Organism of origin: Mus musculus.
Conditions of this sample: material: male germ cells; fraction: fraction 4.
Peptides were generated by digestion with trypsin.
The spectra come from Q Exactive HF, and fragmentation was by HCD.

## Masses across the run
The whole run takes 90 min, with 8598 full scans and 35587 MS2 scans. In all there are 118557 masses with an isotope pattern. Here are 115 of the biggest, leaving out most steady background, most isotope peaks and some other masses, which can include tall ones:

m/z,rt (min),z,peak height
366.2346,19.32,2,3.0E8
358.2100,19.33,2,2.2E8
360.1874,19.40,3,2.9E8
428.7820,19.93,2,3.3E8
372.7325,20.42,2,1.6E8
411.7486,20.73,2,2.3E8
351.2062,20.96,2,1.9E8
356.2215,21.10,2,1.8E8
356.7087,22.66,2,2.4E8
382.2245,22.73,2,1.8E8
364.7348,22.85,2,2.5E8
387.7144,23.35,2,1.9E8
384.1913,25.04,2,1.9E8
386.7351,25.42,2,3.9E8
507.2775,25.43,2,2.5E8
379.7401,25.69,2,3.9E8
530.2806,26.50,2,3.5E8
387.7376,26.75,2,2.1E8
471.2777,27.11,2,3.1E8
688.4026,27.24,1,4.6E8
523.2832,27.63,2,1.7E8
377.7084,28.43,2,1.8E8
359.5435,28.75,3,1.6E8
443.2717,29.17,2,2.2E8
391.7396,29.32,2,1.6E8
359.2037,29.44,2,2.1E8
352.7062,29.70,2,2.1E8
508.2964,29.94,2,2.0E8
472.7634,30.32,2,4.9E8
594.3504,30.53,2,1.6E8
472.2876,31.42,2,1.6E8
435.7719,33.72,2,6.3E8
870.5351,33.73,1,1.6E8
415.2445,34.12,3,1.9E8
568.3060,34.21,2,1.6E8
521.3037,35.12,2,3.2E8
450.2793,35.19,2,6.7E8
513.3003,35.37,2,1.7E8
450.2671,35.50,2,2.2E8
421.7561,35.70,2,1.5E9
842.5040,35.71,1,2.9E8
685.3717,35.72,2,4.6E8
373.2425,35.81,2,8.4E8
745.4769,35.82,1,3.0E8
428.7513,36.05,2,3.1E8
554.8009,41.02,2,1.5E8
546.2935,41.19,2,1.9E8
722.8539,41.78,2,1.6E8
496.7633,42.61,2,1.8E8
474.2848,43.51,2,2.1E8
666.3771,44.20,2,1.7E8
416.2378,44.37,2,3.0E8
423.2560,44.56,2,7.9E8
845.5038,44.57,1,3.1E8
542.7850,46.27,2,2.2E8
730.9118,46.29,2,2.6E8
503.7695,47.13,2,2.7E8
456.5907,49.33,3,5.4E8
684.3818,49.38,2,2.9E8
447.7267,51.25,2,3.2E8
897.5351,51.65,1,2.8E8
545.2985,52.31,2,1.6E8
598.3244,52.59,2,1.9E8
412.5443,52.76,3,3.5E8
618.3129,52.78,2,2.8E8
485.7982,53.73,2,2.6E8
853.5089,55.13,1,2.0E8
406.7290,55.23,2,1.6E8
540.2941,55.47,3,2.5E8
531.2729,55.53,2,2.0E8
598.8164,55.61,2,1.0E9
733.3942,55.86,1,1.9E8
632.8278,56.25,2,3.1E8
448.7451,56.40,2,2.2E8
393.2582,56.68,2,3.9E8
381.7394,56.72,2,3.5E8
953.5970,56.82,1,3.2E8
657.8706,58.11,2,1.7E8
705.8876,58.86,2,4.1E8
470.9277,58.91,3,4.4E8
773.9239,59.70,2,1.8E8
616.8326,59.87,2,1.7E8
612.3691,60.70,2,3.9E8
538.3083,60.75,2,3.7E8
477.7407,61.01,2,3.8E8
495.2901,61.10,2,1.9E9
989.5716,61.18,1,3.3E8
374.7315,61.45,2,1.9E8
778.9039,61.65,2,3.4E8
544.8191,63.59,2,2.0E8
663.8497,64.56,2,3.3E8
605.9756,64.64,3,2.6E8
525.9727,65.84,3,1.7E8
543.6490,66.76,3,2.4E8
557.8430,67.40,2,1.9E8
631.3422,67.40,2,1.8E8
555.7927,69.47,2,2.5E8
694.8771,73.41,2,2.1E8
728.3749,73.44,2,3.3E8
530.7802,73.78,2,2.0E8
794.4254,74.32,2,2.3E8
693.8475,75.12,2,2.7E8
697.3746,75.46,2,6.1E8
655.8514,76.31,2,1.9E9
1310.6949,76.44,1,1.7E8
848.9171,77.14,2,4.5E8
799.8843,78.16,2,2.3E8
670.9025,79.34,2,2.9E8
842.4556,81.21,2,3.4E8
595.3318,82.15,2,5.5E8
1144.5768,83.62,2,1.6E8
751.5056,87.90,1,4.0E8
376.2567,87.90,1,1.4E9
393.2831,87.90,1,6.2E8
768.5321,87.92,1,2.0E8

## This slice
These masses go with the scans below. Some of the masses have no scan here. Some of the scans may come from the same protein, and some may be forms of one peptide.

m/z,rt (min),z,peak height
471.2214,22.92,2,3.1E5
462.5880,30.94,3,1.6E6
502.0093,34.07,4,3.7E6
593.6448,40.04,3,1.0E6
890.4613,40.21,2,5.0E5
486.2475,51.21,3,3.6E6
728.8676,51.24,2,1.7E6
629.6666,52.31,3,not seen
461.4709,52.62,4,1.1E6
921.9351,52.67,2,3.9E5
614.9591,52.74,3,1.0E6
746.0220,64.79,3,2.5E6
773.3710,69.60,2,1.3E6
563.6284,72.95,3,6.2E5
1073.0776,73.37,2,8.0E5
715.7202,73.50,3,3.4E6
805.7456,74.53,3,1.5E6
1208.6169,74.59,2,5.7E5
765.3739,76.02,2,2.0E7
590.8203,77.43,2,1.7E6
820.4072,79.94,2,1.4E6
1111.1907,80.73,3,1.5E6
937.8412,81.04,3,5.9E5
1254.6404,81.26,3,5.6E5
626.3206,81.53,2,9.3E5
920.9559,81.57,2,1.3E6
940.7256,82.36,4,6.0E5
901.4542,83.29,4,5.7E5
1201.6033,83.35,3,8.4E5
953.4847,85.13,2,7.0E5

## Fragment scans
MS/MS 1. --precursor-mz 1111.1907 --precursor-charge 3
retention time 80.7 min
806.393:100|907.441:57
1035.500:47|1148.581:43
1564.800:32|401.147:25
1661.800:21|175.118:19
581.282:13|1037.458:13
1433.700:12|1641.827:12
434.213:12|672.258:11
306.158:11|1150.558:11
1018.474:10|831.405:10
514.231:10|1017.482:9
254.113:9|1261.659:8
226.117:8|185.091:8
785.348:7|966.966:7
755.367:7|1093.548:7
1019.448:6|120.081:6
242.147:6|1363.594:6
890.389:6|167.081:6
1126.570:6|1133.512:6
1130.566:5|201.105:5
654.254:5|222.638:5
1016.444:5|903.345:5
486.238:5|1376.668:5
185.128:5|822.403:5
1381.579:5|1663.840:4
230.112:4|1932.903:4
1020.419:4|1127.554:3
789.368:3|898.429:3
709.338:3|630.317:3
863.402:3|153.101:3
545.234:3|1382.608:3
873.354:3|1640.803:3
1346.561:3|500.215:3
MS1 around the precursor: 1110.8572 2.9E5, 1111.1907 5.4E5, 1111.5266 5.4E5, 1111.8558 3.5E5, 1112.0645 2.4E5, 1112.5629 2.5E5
Peak assignments: y1 (175.118), y2 (306.158), y3 (434.213), y4 (581.282), y5 (709.338), y6 (806.393), y7 (907.441), y8 (1035.500), y9 (1148.581), y10 (1261.659), y12 (1433.700), y14 (1661.800), y14²⁺ (831.405), y18²⁺ (1018.474), b2 (185.128), b9 (890.389), b10 (1037.458), y6-NH3 (789.368), y8-H2O (1017.482), y9-H2O (1130.566), y14-H2O²⁺ (822.403), b9-NH3 (873.354), b10-H2O (1019.448), b10-NH3 (1020.419), b11-NH3 (1133.512), b14-H2O (1363.594), int SP-H2O (167.081), int SP (185.091), int PQ (226.117), int QT (230.112), int LQ (242.147), int PMGD (401.147), int PMGDI (514.231), Imm-F (120.081)
Suggested sequence: IASSSSENNFLSGSP[+15.9949]SSPMGDILQTPQFQMR with an M+2 precursor
Est. probability: 0.85
Competing matches: none close

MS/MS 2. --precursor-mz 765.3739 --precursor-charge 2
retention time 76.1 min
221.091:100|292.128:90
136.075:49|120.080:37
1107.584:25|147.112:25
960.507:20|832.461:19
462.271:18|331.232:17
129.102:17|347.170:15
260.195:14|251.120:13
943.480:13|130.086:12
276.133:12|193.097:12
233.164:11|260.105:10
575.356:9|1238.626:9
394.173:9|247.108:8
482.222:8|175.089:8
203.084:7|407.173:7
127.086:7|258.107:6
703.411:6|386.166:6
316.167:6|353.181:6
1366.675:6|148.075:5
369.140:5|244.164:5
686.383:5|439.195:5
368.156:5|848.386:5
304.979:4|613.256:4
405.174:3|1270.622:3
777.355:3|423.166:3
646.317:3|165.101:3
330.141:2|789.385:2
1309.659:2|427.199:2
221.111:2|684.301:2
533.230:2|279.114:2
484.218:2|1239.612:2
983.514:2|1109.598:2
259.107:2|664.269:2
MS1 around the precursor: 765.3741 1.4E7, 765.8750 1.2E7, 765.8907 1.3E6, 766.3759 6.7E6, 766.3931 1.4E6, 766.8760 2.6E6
Peak assignments: y1 (147.112), y2 (260.195), y3 (331.232), y4 (462.271), y5 (575.356), y6 (703.411), y7 (832.461), y8 (960.507), y9 (1107.584), y10 (1238.626), y11 (1309.659), y12 (1366.675), b2 (221.091), b3 (292.128), b4 (423.166), y1-H2O (129.102), y1-NH3 (130.086), y6-NH3 (686.383), y8-NH3 (943.480), b2-H2O (203.084), a2 (193.097), int MF-CO (251.120), int QE (258.107), int GAM (260.105), int FQ (276.133), int MF (279.114), int LMA (316.167), int QEQ-H2O (368.156), int QEQ (386.166), int FQE (405.174), int MFQ (407.173), int FQEQ (533.230), Imm-F (120.080), Imm-Y (136.075)
Suggested sequence: YGAMFQEQLMALK
Est. probability: 0.99
Competing matches: none close

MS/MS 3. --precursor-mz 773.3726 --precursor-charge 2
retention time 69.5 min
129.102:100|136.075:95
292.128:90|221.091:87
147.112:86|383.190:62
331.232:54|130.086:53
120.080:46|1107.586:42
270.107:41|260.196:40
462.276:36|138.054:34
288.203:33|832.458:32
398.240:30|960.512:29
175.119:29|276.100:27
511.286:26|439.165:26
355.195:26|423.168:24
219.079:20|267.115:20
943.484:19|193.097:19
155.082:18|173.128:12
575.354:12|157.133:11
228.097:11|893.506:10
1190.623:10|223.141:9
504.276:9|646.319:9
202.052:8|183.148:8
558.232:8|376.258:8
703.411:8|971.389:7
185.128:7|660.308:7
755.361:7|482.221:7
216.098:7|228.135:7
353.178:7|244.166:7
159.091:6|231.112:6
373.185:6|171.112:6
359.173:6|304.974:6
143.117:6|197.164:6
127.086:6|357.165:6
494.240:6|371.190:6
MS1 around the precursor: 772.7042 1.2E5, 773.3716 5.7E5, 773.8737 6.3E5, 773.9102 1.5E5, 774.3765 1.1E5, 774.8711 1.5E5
Relative to scan 2, this peptide measures about 16.00 Da heavier. Shared peaks include scan 2's y2, y3, y4, y5, y6, y7, y8 and y9. Moved by the same mass: scan 2's b4 to 439.165.
Peak assignments: y1 (147.112), y2 (260.196), y3 (331.232), y4 (462.276), y5 (575.354), y6 (703.411), y7 (832.458), y8 (960.512), y9 (1107.586), b2 (221.091), b3 (292.128), b4 (439.165), b8 (971.389), y1-H2O (129.102), y1-NH3 (130.086), y8-NH3 (943.484), y10-CH4SO (1190.623), a2 (193.097), int AL-CO (157.133), int AL (185.128), int AM[+15.9949] (219.079), int GAM[+15.9949] (276.100), int EQL-H2O (353.178), int EQL (371.190), int M[+15.9949]FQ (423.168), Imm-F (120.080), Imm-Y (136.075)
Suggested sequence: YGAM[+15.9949]FQEQLMALK
Est. probability: 0.99
Competing matches: none close

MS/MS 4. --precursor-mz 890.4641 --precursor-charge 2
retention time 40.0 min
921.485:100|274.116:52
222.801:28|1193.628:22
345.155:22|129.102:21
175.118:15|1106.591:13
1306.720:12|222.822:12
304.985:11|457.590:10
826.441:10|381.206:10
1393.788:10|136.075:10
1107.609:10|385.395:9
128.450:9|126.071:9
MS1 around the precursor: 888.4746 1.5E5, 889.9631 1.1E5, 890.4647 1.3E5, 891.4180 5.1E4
Peak assignments: y1 (175.118), y9 (921.485), y11 (1106.591), y12 (1193.628), y13 (1306.720), b2 (274.116), b3 (345.155)
Suggested sequence: SWAQLSGKPVGHEGGLR with an M+1 precursor
Est. probability: 0.90
Competing matches: none close

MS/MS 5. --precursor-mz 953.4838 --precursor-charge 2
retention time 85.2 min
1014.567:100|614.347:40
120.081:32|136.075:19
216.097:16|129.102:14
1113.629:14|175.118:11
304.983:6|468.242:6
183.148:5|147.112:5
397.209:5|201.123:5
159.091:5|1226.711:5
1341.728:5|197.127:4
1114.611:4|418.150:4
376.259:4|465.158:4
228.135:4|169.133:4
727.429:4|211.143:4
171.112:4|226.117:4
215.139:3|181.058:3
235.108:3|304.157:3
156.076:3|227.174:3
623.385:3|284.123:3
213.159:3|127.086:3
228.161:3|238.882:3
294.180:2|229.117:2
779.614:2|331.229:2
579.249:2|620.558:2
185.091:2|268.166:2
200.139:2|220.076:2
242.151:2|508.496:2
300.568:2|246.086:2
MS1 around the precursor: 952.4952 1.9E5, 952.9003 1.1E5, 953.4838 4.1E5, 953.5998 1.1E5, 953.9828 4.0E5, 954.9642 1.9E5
Peak assignments: y1 (175.118), y8 (1014.567), y9 (1113.629), y10 (1226.711), y11 (1341.728), b2 (216.097), b4 (418.150), int VP-CO (169.133), int VP (197.127), int DL-CO (201.123), int LV (213.159), int DL (229.117), int SDFD (465.158), Imm-F (120.081), Imm-W (159.091)
Suggested sequence: SQSDFDLVPWLQITTR
Est. probability: 0.90
Competing matches: none close

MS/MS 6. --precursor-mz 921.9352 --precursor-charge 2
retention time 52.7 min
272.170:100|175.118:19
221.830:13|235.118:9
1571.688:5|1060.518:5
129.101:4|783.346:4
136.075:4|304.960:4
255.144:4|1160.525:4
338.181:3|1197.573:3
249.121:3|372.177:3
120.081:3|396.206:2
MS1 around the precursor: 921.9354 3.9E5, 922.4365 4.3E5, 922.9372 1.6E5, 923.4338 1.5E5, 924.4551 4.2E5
Peak assignments: y1 (175.118), y2 (272.170), y9 (1060.518), y10 (1197.573), b2 (249.121), b6 (783.346), b13 (1571.688), y2-NH3 (255.144), int PH (235.118), int PHH (372.177), Imm-F (120.081), Imm-Y (136.075)
Suggested sequence: TFYPHHPQMLGFDPR
Est. probability: 0.90
Competing matches: none close

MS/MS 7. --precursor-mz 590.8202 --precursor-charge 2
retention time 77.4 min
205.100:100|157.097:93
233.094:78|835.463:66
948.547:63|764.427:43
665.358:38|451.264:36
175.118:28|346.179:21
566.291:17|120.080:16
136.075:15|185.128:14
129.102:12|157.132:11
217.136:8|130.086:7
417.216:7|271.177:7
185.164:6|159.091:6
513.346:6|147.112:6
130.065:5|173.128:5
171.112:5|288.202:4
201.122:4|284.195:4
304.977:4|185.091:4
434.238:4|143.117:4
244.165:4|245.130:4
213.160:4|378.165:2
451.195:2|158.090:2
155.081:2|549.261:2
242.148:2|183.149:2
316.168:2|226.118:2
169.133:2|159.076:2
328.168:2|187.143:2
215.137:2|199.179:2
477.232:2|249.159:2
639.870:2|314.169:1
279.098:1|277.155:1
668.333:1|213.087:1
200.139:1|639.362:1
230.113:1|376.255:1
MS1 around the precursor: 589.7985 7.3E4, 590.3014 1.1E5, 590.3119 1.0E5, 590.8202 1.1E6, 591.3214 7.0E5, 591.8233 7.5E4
Peak assignments: y1 (175.118), y2 (288.202), y3 (451.264), y4 (566.291), y5 (665.358), y6 (764.427), y7 (835.463), y8 (948.547), b2 (233.094), b3 (346.179), b4 (417.216), y1-NH3 (158.090), y2-NH3 (271.177), y3-NH3 (434.238), y4-NH3 (549.261), b3-H2O (328.168), a2 (205.100), int AV-CO (143.117), int LA-CO (157.132), int AV (171.112), int LA (185.128), int ML-CO (217.136), int ML (245.130), int YL-CO (249.159), int YL (277.155), int DY (279.098), int LAV (284.195), int VVD (314.169), int MLA (316.168), int VDY (378.165), int VVDY (477.232), Imm-Y (136.075)
Suggested sequence: TMLAVVDYLR
Est. probability: 0.99
Competing matches: none close

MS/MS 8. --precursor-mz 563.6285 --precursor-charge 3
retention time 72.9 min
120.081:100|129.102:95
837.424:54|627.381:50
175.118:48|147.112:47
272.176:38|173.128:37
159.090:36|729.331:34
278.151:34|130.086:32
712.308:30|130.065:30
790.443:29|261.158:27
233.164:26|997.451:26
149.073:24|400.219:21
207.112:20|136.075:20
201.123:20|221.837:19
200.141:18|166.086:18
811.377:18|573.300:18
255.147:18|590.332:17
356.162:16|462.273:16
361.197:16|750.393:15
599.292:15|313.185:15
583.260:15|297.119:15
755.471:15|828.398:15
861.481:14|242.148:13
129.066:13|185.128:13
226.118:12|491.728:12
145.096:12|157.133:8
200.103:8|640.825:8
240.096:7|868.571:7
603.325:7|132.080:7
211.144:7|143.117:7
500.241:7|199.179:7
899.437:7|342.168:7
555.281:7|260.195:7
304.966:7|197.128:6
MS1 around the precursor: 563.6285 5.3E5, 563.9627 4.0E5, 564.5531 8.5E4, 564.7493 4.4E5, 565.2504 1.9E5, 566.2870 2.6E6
Peak assignments: y1 (147.112), y2 (278.151), y4 (462.273), y5 (590.332), y7 (790.443), y8 (861.481), b5 (729.331), b6 (828.398), b7 (899.437), y1-H2O (129.102), y1-NH3 (130.086), y5-NH3 (573.300), b4-NH3 (583.260), b5-NH3 (712.308), b5-H2O²⁺ (356.162), b6-NH3 (811.377), b11-H2O²⁺ (640.825), int LQA (313.185), int ASLQ (400.219), Imm-W (159.090)
Suggested sequence: QWREEVASLQAIMK
Est. probability: 0.99
Competing matches: none close

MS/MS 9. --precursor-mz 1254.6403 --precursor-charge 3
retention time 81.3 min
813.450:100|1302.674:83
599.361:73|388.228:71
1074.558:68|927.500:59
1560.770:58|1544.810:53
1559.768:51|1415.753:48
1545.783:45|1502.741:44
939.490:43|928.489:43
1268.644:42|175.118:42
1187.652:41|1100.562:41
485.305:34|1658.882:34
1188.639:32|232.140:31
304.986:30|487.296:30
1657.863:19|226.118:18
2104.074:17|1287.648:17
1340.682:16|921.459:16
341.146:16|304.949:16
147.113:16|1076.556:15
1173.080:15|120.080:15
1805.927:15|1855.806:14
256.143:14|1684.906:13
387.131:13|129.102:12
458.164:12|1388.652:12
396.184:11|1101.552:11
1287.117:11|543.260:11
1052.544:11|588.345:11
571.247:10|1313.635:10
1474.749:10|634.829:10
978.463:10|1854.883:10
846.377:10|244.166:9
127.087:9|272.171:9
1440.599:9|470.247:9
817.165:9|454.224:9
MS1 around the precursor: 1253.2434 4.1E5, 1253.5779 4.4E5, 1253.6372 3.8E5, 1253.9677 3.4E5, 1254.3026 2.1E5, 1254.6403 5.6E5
Peak assignments: y1 (175.118), y2 (232.140), y4 (388.228), y5 (487.296), y6 (588.345), y8 (813.450), y9 (927.500), y10 (1074.558), y11 (1187.652), y12 (1302.674), y13 (1415.753), y14 (1544.810), y15 (1657.863), y20²⁺ (1100.562), b5 (599.361), b8 (939.490), b8²⁺ (470.247), b11 (1268.644), b11²⁺ (634.829), b13 (1502.741), b14 (1559.768), b2-NH3²⁺ (127.087), a13 (1474.749), int PQ (226.118), int PQD (341.146), int PPSN (396.184), int PQDL (454.224), Imm-F (120.080), b14 iso1 (1560.770)
Suggested sequence: RLNSKPQDLTDAYGPPSNFLEIDIFNPQTVGVGR with an M+3 precursor
Est. probability: 0.90
Competing matches: RLNSKPQDLTDAYGPPSN[+0.9840]FLEIDIFNPQTVGVGR with an M+2 precursor (confidence 0.05)

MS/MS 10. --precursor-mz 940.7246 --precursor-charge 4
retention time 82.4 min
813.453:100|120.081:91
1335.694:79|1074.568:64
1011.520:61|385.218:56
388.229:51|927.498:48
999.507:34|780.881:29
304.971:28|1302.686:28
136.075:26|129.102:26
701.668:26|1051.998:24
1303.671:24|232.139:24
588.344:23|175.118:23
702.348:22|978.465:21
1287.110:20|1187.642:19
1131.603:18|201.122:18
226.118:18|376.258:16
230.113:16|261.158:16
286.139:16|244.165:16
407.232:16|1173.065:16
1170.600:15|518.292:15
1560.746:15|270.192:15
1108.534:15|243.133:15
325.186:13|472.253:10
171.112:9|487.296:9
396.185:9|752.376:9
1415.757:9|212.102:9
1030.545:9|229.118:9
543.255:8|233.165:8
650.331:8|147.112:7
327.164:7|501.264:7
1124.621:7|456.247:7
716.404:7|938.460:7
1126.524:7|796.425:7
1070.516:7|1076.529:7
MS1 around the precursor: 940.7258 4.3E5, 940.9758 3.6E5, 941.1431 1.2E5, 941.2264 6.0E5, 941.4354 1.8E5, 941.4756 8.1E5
Peak assignments: y1 (175.118), y2 (232.139), y4 (388.229), y5 (487.296), y6 (588.344), y7 (716.404), y8 (813.453), y8²⁺ (407.232), y9 (927.498), y10 (1074.568), y11 (1187.642), y12 (1302.686), y13 (1415.757), b2 (270.192), b3 (385.218), b4 (472.253), b13²⁺ (752.376), b14 (1560.746), b14²⁺ (780.881), b18²⁺ (978.465), b19²⁺ (1051.998), b19³⁺ (701.668), b20²⁺ (1108.534), b21²⁺ (1173.065), b23²⁺ (1287.110), y8-NH3 (796.425), b9-H2O²⁺ (518.292), int TV (201.122), int NP (212.102), int PQ (226.118), int LN[+0.9840] (229.118), int QT (230.113), int FL-CO (233.165), int LE (243.133), int FL (261.158), int PQT (327.164), int PPSN (396.185), int PPSNF (543.255), Imm-F (120.081), Imm-Y (136.075)
Suggested sequence: RLN[+0.9840]SKPQDLTDAYGPPSNFLEIDIFNPQTVGVGR
Est. probability: 0.98
Competing matches: none close

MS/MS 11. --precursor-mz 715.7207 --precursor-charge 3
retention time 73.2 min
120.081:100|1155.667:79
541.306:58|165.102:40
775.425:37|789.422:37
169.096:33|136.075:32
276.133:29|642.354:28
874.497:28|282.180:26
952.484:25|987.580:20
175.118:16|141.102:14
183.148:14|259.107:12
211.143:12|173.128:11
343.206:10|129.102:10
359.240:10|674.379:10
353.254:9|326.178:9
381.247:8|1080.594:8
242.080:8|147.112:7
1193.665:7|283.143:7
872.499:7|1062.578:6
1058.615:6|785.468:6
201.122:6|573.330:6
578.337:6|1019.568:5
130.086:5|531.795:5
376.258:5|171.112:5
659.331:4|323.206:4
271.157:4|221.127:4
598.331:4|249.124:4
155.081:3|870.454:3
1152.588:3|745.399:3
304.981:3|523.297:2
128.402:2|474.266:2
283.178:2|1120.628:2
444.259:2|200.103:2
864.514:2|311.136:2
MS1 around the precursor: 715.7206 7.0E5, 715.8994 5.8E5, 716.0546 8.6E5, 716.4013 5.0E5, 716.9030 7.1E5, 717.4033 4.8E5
Peak assignments: y1 (175.118), y3 (343.206), y4 (444.259), y5 (541.306), y5²⁺ (271.157), y6 (642.354), y7 (789.422), y8 (952.484), b2 (211.143), b8 (864.514), b10 (1080.594), b11 (1193.665), y3-NH3 (326.178), y5-H2O (523.297), b10-H2O (1062.578), b10-H2O²⁺ (531.795), a2 (183.148), int PA-CO (141.102), int PA (169.096), int SL-CO (173.128), int SL (201.122), int FT-CO (221.127), int FT (249.124), int YF-CO (283.143), int YF (311.136), int PPK (323.206), Imm-F (120.081), Imm-Y (136.075)
Suggested sequence: LPPKVESLESLYFTPTPAR
Est. probability: 0.99
Competing matches: none close

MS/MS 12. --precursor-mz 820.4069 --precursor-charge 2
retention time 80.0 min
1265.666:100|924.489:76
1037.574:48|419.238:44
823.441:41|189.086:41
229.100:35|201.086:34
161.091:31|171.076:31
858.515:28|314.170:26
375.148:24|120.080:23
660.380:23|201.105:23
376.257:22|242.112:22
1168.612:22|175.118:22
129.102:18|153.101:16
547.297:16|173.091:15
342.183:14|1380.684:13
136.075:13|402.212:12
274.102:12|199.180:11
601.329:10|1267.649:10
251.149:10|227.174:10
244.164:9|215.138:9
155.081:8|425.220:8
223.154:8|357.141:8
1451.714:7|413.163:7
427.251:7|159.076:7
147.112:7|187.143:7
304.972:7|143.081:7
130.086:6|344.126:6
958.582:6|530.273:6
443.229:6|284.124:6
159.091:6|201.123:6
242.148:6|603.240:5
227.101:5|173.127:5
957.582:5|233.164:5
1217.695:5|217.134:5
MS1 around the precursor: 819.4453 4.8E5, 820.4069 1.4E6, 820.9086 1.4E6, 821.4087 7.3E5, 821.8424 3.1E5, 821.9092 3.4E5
Peak assignments: y1 (175.118), y3 (419.238), y4 (547.297), y5 (660.380), y6 (823.441), y7 (924.489), y8 (1037.574), y9 (1168.612), y10 (1265.666), y11 (1380.684), b2 (189.086), b4 (375.148), b6 (603.240), y3-NH3 (402.212), y4-NH3 (530.273), b2-H2O (171.076), b3-H2O (242.112), b4-H2O (357.141), a2 (161.091), int SA (159.076), int LT-CO (187.143), int PM-CO (201.105), int LT (215.138), int PM (229.100), int LQ (242.148), int SAD (274.102), int ADP (284.124), int PML (342.183), int DPM (344.126), int PMLT (443.229), Imm-F (120.080), Imm-Y (136.075)
Suggested sequence: TSADPMLTYLQPFR
Est. probability: 0.99
Competing matches: none close
Likely interfering peptide: AELLISTVGPEEC[+57.0215]VVPFLTRPK, charge 3, m/z 819.11; its peaks: y1 (147.112), b2 (201.086), y2 (244.164), b3 (314.170), b4 (427.251), y7 (858.515), y8 (957.582)

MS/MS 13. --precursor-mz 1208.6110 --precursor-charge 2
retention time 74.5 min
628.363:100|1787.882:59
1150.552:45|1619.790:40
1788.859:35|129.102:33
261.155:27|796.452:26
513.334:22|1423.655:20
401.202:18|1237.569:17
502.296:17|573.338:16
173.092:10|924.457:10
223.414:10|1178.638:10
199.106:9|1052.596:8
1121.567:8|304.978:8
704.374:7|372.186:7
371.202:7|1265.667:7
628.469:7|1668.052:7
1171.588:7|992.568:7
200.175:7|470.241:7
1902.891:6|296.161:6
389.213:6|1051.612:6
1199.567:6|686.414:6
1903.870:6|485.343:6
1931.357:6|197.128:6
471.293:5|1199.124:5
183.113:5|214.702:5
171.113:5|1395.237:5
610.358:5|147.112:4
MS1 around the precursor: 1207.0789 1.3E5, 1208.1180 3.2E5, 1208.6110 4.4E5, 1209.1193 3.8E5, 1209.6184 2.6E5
Peak assignments: y1 (147.112), y2 (261.155), y3 (389.213), y4 (502.296), y5 (573.338), y6 (704.374), y8 (924.457), y10 (1150.552), y11 (1237.569), y12 (1423.655), y14 (1619.790), y16 (1787.882), y17 (1902.891), b5 (513.334), b6 (628.363), b8 (796.452), b10 (992.568), b11 (1178.638), b12 (1265.667), y1-H2O (129.102), y3-H2O (371.202), y3-NH3 (372.186), b6-H2O (610.358), a2 (200.175), a5 (485.343), p-H2O²⁺ (1199.124), int TA (173.092), int PV (197.128), int TALD (401.202)
Suggested sequence: KVTALDPAPVWSPEGYMALQNK with an M+1 precursor
Est. probability: 0.99
Competing matches: none close

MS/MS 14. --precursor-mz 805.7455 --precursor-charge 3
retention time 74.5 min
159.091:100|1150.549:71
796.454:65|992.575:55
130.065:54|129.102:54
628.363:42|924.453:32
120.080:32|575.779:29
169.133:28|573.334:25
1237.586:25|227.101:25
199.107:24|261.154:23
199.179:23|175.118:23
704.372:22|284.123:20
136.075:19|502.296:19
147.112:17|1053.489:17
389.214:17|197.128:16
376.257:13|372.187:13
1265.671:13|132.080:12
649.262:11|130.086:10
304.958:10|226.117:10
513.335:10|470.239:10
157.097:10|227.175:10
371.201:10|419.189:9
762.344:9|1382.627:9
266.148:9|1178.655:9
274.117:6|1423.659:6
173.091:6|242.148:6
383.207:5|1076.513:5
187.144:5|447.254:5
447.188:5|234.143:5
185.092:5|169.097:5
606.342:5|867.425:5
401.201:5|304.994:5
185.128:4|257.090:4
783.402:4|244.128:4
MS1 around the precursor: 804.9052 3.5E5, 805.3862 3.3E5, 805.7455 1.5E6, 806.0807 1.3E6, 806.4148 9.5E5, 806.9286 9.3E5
Peak assignments: y1 (147.112), y2 (261.154), y3 (389.214), y4 (502.296), y5 (573.334), y6 (704.372), y7 (867.425), y8 (924.453), y9 (1053.489), y10 (1150.549), y10²⁺ (575.779), y11 (1237.586), y12 (1423.659), b5 (513.335), b6 (628.363), b8 (796.454), b9²⁺ (447.254), b10 (992.575), b11 (1178.655), b12 (1265.671), y1-H2O (129.102), y1-NH3 (130.086), y2-NH3 (244.128), y3-H2O (371.201), y3-NH3 (372.187), int SP-CO (157.097), int PA (169.097), int PV-CO (169.133), int TA (173.091), int SP (185.092), int AL (185.128), int PV (197.128), int PE-CO (199.107), int PE (227.101), int LQ (242.148), int PAP (266.148), int WS (274.117), int DPA (284.123), int PVW (383.207), int TALD (401.201), int PEGY (447.188), int PVWS (470.239), int PEGYMA (649.262), Imm-Y (136.075), Imm-W (159.091)
Suggested sequence: KVTALDPAPVWSPEGYMALQNK
Est. probability: 0.99
Competing matches: none close

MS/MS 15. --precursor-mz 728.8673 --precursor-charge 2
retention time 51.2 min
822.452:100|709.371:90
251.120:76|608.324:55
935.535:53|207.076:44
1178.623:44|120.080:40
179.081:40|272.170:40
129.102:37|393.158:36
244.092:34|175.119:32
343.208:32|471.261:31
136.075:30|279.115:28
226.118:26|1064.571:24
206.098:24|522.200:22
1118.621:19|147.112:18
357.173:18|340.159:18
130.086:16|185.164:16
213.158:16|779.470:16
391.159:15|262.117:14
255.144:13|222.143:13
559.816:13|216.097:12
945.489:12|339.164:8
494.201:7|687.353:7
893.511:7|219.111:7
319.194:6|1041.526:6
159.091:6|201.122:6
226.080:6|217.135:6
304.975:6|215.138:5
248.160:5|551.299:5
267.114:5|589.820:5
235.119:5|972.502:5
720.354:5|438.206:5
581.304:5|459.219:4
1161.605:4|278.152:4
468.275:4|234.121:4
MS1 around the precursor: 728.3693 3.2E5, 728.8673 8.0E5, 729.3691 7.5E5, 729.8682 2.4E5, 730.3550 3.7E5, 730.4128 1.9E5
Peak assignments: y1 (175.119), y2 (272.170), y3 (343.208), y4 (471.261), y5 (608.324), y6 (709.371), y7 (822.452), y8 (935.535), y8²⁺ (468.275), y9 (1064.571), y10 (1178.623), y10²⁺ (589.820), b2 (279.115), b3 (393.158), b4 (522.200), y2-NH3 (255.144), y10-NH3 (1161.605), y10-NH3²⁺ (581.304), a2 (251.120), a4 (494.201), p-NH3²⁺ (720.354), int LT (215.138), int NE-CO (216.097), int NE-H2O (226.080), int FN-CO (234.121), int NE (244.092), int FN (262.117), int NEL-H2O (339.164), int NEL (357.173), int FNE (391.159), int THQA (438.206), Imm-F (120.080)
Suggested sequence: MFNELLTHQAPR
Est. probability: 0.99
Competing matches: none close

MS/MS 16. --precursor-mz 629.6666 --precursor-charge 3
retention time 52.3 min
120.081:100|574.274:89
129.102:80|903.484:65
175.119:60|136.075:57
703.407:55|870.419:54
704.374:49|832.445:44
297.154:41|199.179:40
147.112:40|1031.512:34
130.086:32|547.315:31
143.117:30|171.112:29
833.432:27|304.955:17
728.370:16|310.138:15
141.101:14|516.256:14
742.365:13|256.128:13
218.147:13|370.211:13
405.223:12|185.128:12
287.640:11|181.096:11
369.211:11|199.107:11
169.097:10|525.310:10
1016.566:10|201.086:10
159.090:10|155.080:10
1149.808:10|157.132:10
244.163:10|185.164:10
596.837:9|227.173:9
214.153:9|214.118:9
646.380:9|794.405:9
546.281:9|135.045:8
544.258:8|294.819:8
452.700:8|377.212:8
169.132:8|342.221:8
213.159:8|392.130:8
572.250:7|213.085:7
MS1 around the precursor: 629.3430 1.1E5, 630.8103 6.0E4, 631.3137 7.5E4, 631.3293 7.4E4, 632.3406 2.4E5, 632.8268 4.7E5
Peak assignments: y1 (175.119), y3 (377.212), y5 (547.315), y6 (646.380), y7 (703.407), y8 (832.445), y9 (903.484), y10 (1016.566), b5 (574.274), b5²⁺ (287.640), b7 (742.365), b8 (870.419), a5 (546.281), int GVG (214.118), int QPA (297.154)
Suggested sequence: RASMQPAQIAEGVGITTR with an M+1 precursor
Est. probability: 0.99
Competing matches: none close

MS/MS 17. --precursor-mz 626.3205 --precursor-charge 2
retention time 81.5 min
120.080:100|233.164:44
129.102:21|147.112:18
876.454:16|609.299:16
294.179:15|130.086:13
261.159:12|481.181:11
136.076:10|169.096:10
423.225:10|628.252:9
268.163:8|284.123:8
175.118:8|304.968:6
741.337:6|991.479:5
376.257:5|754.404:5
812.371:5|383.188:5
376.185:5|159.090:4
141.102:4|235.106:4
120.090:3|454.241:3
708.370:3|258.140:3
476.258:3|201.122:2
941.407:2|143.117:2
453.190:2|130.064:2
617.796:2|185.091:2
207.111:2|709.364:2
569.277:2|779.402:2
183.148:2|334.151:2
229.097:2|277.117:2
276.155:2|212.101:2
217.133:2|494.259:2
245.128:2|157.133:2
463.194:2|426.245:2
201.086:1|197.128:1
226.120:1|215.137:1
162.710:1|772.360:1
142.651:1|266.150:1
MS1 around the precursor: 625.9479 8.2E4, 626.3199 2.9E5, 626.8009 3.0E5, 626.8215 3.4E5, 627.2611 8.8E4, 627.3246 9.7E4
Peak assignments: y1 (147.112), y2 (276.155), y3 (423.225), y4 (609.299), y5 (708.370), y6 (779.402), y7 (876.454), y8 (991.479), b2 (261.159), b3 (376.185), y1-H2O (129.102), y1-NH3 (130.086), y2-H2O (258.140), a2 (233.164), int PA-CO (141.102), int PA (169.096), int PAV (268.163), int FE (277.117), int DPA (284.123), int WF (334.151), int DPAV (383.188), int PAVW (454.241), int WFE (463.194), Imm-F (120.080), Imm-W (159.090)
Suggested sequence: FLDPAVWFEK
Est. probability: 0.99
Competing matches: none close

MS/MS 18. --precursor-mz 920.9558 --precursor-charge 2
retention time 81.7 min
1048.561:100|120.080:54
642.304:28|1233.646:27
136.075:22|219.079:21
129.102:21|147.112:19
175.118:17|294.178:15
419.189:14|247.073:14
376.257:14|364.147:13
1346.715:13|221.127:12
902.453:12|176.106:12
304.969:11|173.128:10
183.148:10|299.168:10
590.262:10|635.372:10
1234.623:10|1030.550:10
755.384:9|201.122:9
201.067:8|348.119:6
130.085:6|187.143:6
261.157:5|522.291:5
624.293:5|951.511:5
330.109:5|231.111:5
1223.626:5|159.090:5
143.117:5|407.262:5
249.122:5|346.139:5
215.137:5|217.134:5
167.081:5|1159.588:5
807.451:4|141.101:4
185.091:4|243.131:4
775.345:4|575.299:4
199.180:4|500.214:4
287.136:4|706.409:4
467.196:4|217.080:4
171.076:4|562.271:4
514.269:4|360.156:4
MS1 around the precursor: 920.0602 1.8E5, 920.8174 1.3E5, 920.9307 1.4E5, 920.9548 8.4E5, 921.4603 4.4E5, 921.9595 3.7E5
Peak assignments: y1 (147.112), y2 (294.178), y3 (407.262), y4 (522.291), y5 (635.372), y6 (706.409), y7 (807.451), y9 (951.511), y10 (1048.561), y12 (1233.646), y13 (1346.715), b2 (249.122), b3 (364.147), y1-H2O (129.102), y1-NH3 (130.085), y10-H2O (1030.550), y11-NH3 (1159.588), b2-H2O (231.111), b3-H2O (346.139), b5-H2O (590.262), b7-H2O (775.345), a2 (221.127), int TN[+0.9840] (217.080), int N[+0.9840]M-CO (219.079), int N[+0.9840]M (247.073), int LF (261.157), int LGQ (299.168), int TN[+0.9840]M-H2O (330.109), int TN[+0.9840]M (348.119), int N[+0.9840]ML (360.156), Imm-F (120.080)
Suggested sequence: FTN[+0.9840]MLGQPGSTALDLFK
Est. probability: 0.99
Competing matches: none close

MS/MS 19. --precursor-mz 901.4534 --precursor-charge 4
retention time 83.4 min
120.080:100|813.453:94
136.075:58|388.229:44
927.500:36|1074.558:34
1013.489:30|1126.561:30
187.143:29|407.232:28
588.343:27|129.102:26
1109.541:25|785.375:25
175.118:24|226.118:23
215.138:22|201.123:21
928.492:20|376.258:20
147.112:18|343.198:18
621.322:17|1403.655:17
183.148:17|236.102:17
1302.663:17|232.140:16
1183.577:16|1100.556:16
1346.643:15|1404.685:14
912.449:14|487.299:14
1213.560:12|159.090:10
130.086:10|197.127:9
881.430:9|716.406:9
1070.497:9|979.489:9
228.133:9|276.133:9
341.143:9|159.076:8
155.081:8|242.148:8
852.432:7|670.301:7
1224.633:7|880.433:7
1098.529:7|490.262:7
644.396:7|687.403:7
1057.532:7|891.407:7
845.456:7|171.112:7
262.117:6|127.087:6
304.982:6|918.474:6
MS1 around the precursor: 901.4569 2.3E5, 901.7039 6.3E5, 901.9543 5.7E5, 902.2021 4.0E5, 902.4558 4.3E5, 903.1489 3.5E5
Compared with scan 10, this peptide measures about 157.08 Da lighter. The peaks in common include that scan's y5, y6, y7, y8, y8²⁺, y9, y10 and y12. Moved by the same mass: scan 10's b3 to 228.133 (b2 here), b14 to 1403.655 (b13 here).
Peak assignments: y1 (175.118), y2 (232.140), y4 (388.229), y5 (487.299), y6 (588.343), y7 (716.406), y8 (813.453), y8²⁺ (407.232), y9 (927.500), y10 (1074.558), y12 (1302.663), y20²⁺ (1100.556), b2 (228.133), b11 (1183.577), b12 (1346.643), b13 (1403.655), y10-NH3 (1057.532), b9-H2O²⁺ (490.262), b17-NH3²⁺ (891.407), int GP-CO (127.087), int GP (155.081), int LT-CO (187.143), int LT-H2O (197.127), int TV (201.123), int LT (215.138), int PQ (226.118), int NF (262.117), int PQD (341.143), int PQDLTD (670.301), Imm-F (120.080), Imm-Y (136.075)
Suggested sequence: LNSKPQDLTDAYGPPSNFLEIDIFNPQTVGVGR
Est. probability: 0.90
Competing matches: none close

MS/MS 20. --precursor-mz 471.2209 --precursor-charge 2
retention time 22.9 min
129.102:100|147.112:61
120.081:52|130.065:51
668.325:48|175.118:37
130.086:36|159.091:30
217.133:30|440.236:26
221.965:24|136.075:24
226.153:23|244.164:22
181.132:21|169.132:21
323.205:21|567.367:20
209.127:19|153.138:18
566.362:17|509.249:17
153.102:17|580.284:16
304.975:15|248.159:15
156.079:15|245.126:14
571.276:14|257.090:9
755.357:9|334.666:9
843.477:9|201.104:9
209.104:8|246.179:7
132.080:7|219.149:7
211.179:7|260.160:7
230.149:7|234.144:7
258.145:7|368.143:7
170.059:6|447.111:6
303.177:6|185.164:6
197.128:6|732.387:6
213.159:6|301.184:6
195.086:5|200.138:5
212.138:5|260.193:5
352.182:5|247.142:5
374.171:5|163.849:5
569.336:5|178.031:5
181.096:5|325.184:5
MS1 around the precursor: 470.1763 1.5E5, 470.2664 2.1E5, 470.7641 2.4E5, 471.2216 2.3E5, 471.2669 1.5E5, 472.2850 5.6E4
Peak assignments: y1 (175.118), y2 (303.177), y3 (440.236), y4 (571.276), y5 (668.325), y5²⁺ (334.666), y6 (755.357), Imm-W (159.091)
Suggested sequence: WSPMHQR
Est. probability: 0.99
Competing matches: none close

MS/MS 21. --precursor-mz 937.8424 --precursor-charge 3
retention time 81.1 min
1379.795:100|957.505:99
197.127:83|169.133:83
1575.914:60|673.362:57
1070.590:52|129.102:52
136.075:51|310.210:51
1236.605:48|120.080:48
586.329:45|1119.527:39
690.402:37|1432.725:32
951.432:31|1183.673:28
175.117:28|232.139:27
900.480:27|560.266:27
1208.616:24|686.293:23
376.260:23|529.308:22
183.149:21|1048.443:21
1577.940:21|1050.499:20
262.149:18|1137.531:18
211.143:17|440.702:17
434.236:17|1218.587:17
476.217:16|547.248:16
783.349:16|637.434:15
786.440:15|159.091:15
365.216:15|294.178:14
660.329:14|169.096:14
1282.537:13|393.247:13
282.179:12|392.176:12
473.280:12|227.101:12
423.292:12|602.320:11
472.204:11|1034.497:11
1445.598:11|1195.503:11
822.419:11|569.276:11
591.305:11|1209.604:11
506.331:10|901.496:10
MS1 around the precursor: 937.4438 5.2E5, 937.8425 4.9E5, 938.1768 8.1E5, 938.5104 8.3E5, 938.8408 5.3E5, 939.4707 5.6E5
Peak assignments: y1 (175.117), y2 (262.149), y5 (529.308), y6 (586.329), y7 (673.362), y8 (786.440), y9 (900.480), y10 (957.505), y11 (1070.590), y12 (1183.673), y14 (1379.795), y14²⁺ (690.402), y16 (1575.914), b6 (686.293), b7 (783.349), b7²⁺ (392.176), b8²⁺ (440.702), b9 (951.432), b9²⁺ (476.217), b10 (1050.499), b11 (1137.531), b11²⁺ (569.276), b12 (1236.605), b14 (1432.725), b11-H2O (1119.527), b11-H2O²⁺ (560.266), b12-H2O (1218.587), a12 (1208.616), int PA (169.096), int VP-CO (169.133), int VP (197.127), int PE (227.101), int PVP (294.178), int PVL (310.210), int PPAV (365.216), int VPVP (393.247), int PVLL (423.292), int PVPVL (506.331)
Suggested sequence: DSEKPEPPAVSVPVPVLLGNLSGPGLSR
Est. probability: 0.99
Competing matches: none close

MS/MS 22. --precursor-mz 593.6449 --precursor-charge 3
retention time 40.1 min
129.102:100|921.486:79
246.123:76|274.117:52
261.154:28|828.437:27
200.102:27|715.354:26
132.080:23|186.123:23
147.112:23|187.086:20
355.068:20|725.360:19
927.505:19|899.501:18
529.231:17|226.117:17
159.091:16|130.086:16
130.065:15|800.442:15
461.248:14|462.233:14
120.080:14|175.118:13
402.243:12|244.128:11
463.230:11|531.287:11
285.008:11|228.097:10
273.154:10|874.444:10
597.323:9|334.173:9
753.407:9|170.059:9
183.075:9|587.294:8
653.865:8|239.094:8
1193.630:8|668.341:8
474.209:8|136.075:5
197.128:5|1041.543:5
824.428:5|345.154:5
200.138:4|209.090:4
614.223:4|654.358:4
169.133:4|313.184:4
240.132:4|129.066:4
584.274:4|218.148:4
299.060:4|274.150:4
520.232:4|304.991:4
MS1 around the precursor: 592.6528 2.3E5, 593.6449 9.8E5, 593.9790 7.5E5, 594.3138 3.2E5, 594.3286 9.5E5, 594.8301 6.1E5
Peak assignments: y1 (175.118), y4 (402.243), y5 (531.287), y6 (668.341), y7 (725.360), y8 (824.428), y9 (921.486), y9²⁺ (461.248), y12 (1193.630), y12²⁺ (597.323), y13²⁺ (653.865), y15²⁺ (753.407), b2 (274.117), b3 (345.154), a2 (246.123), int SGK (273.154), int AQL (313.184), Imm-W (159.091)
Suggested sequence: SWAQLSGKPVGHEGGLR
Est. probability: 0.99
Competing matches: none close
Likely interfering peptide: RGEMLQLVNK, charge 2, m/z 594.33; its peaks: y1 (147.112), y2 (261.154), b4 (474.209), b5 (587.294), b6 (715.354), b7 (828.437), b8 (927.505), b9 (1041.543)

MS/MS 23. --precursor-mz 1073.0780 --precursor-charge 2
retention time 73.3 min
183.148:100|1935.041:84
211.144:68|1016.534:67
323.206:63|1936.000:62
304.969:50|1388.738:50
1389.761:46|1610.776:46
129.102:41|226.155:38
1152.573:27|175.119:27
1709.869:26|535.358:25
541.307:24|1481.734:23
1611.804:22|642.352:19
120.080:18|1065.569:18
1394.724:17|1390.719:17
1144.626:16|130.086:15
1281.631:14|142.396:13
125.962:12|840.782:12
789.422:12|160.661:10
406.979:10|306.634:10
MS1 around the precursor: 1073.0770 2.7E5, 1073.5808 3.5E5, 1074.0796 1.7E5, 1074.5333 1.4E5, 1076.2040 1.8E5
The same neutral mass as scan 11, at another charge and at about the same time. Recurring here: scan 11's b2, y1, y5, y6 and y7.
Peak assignments: y1 (175.119), y5 (541.307), y6 (642.352), y7 (789.422), y9 (1065.569), y11 (1281.631), y12 (1394.724), y15 (1709.869), y18²⁺ (1016.534), b2 (211.144), b5 (535.358), a2 (183.148), int PK (226.155), int PPK (323.206), Imm-F (120.080)
Suggested sequence: LPPKVESLESLYFTPTPAR
Est. probability: 0.99
Competing matches: none close

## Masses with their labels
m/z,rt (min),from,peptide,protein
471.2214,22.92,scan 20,WSPMHQR,Nbea
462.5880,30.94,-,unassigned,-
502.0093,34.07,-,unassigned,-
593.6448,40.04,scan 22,SWAQLSGKPVGHEGGLR,Prrc2b
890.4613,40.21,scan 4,SWAQLSGKPVGHEGGLR with an M+1 precursor,Prrc2b
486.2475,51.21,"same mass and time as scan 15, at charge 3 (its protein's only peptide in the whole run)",MFNELLTHQAPR,Hpgds (rests on one peptide)
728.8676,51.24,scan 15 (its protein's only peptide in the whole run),MFNELLTHQAPR,Hpgds (rests on one peptide)
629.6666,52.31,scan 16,RASMQPAQIAEGVGITTR with an M+1 precursor,Numa1
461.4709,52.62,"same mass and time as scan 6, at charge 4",TFYPHHPQMLGFDPR,Prrc2b
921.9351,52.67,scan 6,TFYPHHPQMLGFDPR,Prrc2b
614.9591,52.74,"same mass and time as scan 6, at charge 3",TFYPHHPQMLGFDPR,Prrc2b
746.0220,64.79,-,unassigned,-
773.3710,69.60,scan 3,YGAM[+15.9949]FQEQLMALK,Numa1
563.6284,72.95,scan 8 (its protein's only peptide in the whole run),QWREEVASLQAIMK,Rabep1 (rests on one peptide)
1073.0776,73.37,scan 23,LPPKVESLESLYFTPTPAR,Numa1
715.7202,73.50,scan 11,LPPKVESLESLYFTPTPAR,Numa1
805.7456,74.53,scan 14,KVTALDPAPVWSPEGYMALQNK,Prrc2b
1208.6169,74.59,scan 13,KVTALDPAPVWSPEGYMALQNK with an M+1 precursor,Prrc2b
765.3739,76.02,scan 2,YGAMFQEQLMALK,Numa1
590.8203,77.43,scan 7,TMLAVVDYLR,Atm
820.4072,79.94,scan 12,TSADPMLTYLQPFR,Atm
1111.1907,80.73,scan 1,IASSSSENNFLSGSP[+15.9949]SSPMGDILQTPQFQMR with an M+2 precursor,Numa1
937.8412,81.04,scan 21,DSEKPEPPAVSVPVPVLLGNLSGPGLSR,Mon2
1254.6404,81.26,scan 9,RLNSKPQDLTDAYGPPSNFLEIDIFNPQTVGVGR with an M+3 precursor,Snx12
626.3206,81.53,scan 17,FLDPAVWFEK,Atm
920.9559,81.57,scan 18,FTN[+0.9840]MLGQPGSTALDLFK,Prpf40a
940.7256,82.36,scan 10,RLN[+0.9840]SKPQDLTDAYGPPSNFLEIDIFNPQTVGVGR,Snx12
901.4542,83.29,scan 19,LNSKPQDLTDAYGPPSNFLEIDIFNPQTVGVGR,Snx12
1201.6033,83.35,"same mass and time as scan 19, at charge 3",LNSKPQDLTDAYGPPSNFLEIDIFNPQTVGVGR,Snx12
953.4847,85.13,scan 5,SQSDFDLVPWLQITTR,Atm

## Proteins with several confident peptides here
- Scans 1, 2, 3, 11, 16 and 23: 4 peptides of Nuclear mitotic apparatus protein 1 (Numa1, E9Q7G0). These scans cover residues 185-215, 821-833, 1745-1763 and 1949-1966 of its 2094 residues.
- Scans 4, 6, 13, 14 and 22: 3 peptides of Protein PRRC2B (Prrc2b, Q7TPM1). These scans cover residues 143-159, 676-690 and 751-772 of its 1486 residues.
- Scans 5, 7, 12 and 17: 4 peptides of Serine-protein kinase ATM (Atm, Q62388). These scans cover residues 402-417, 1761-1774, 1914-1923 and 2849-2858 of its 3066 residues.
- Scans 9, 10 and 19: 2 peptides of Sorting nexin-12 (Snx12, O70493). These scans cover residues 11-44 of its 165 residues.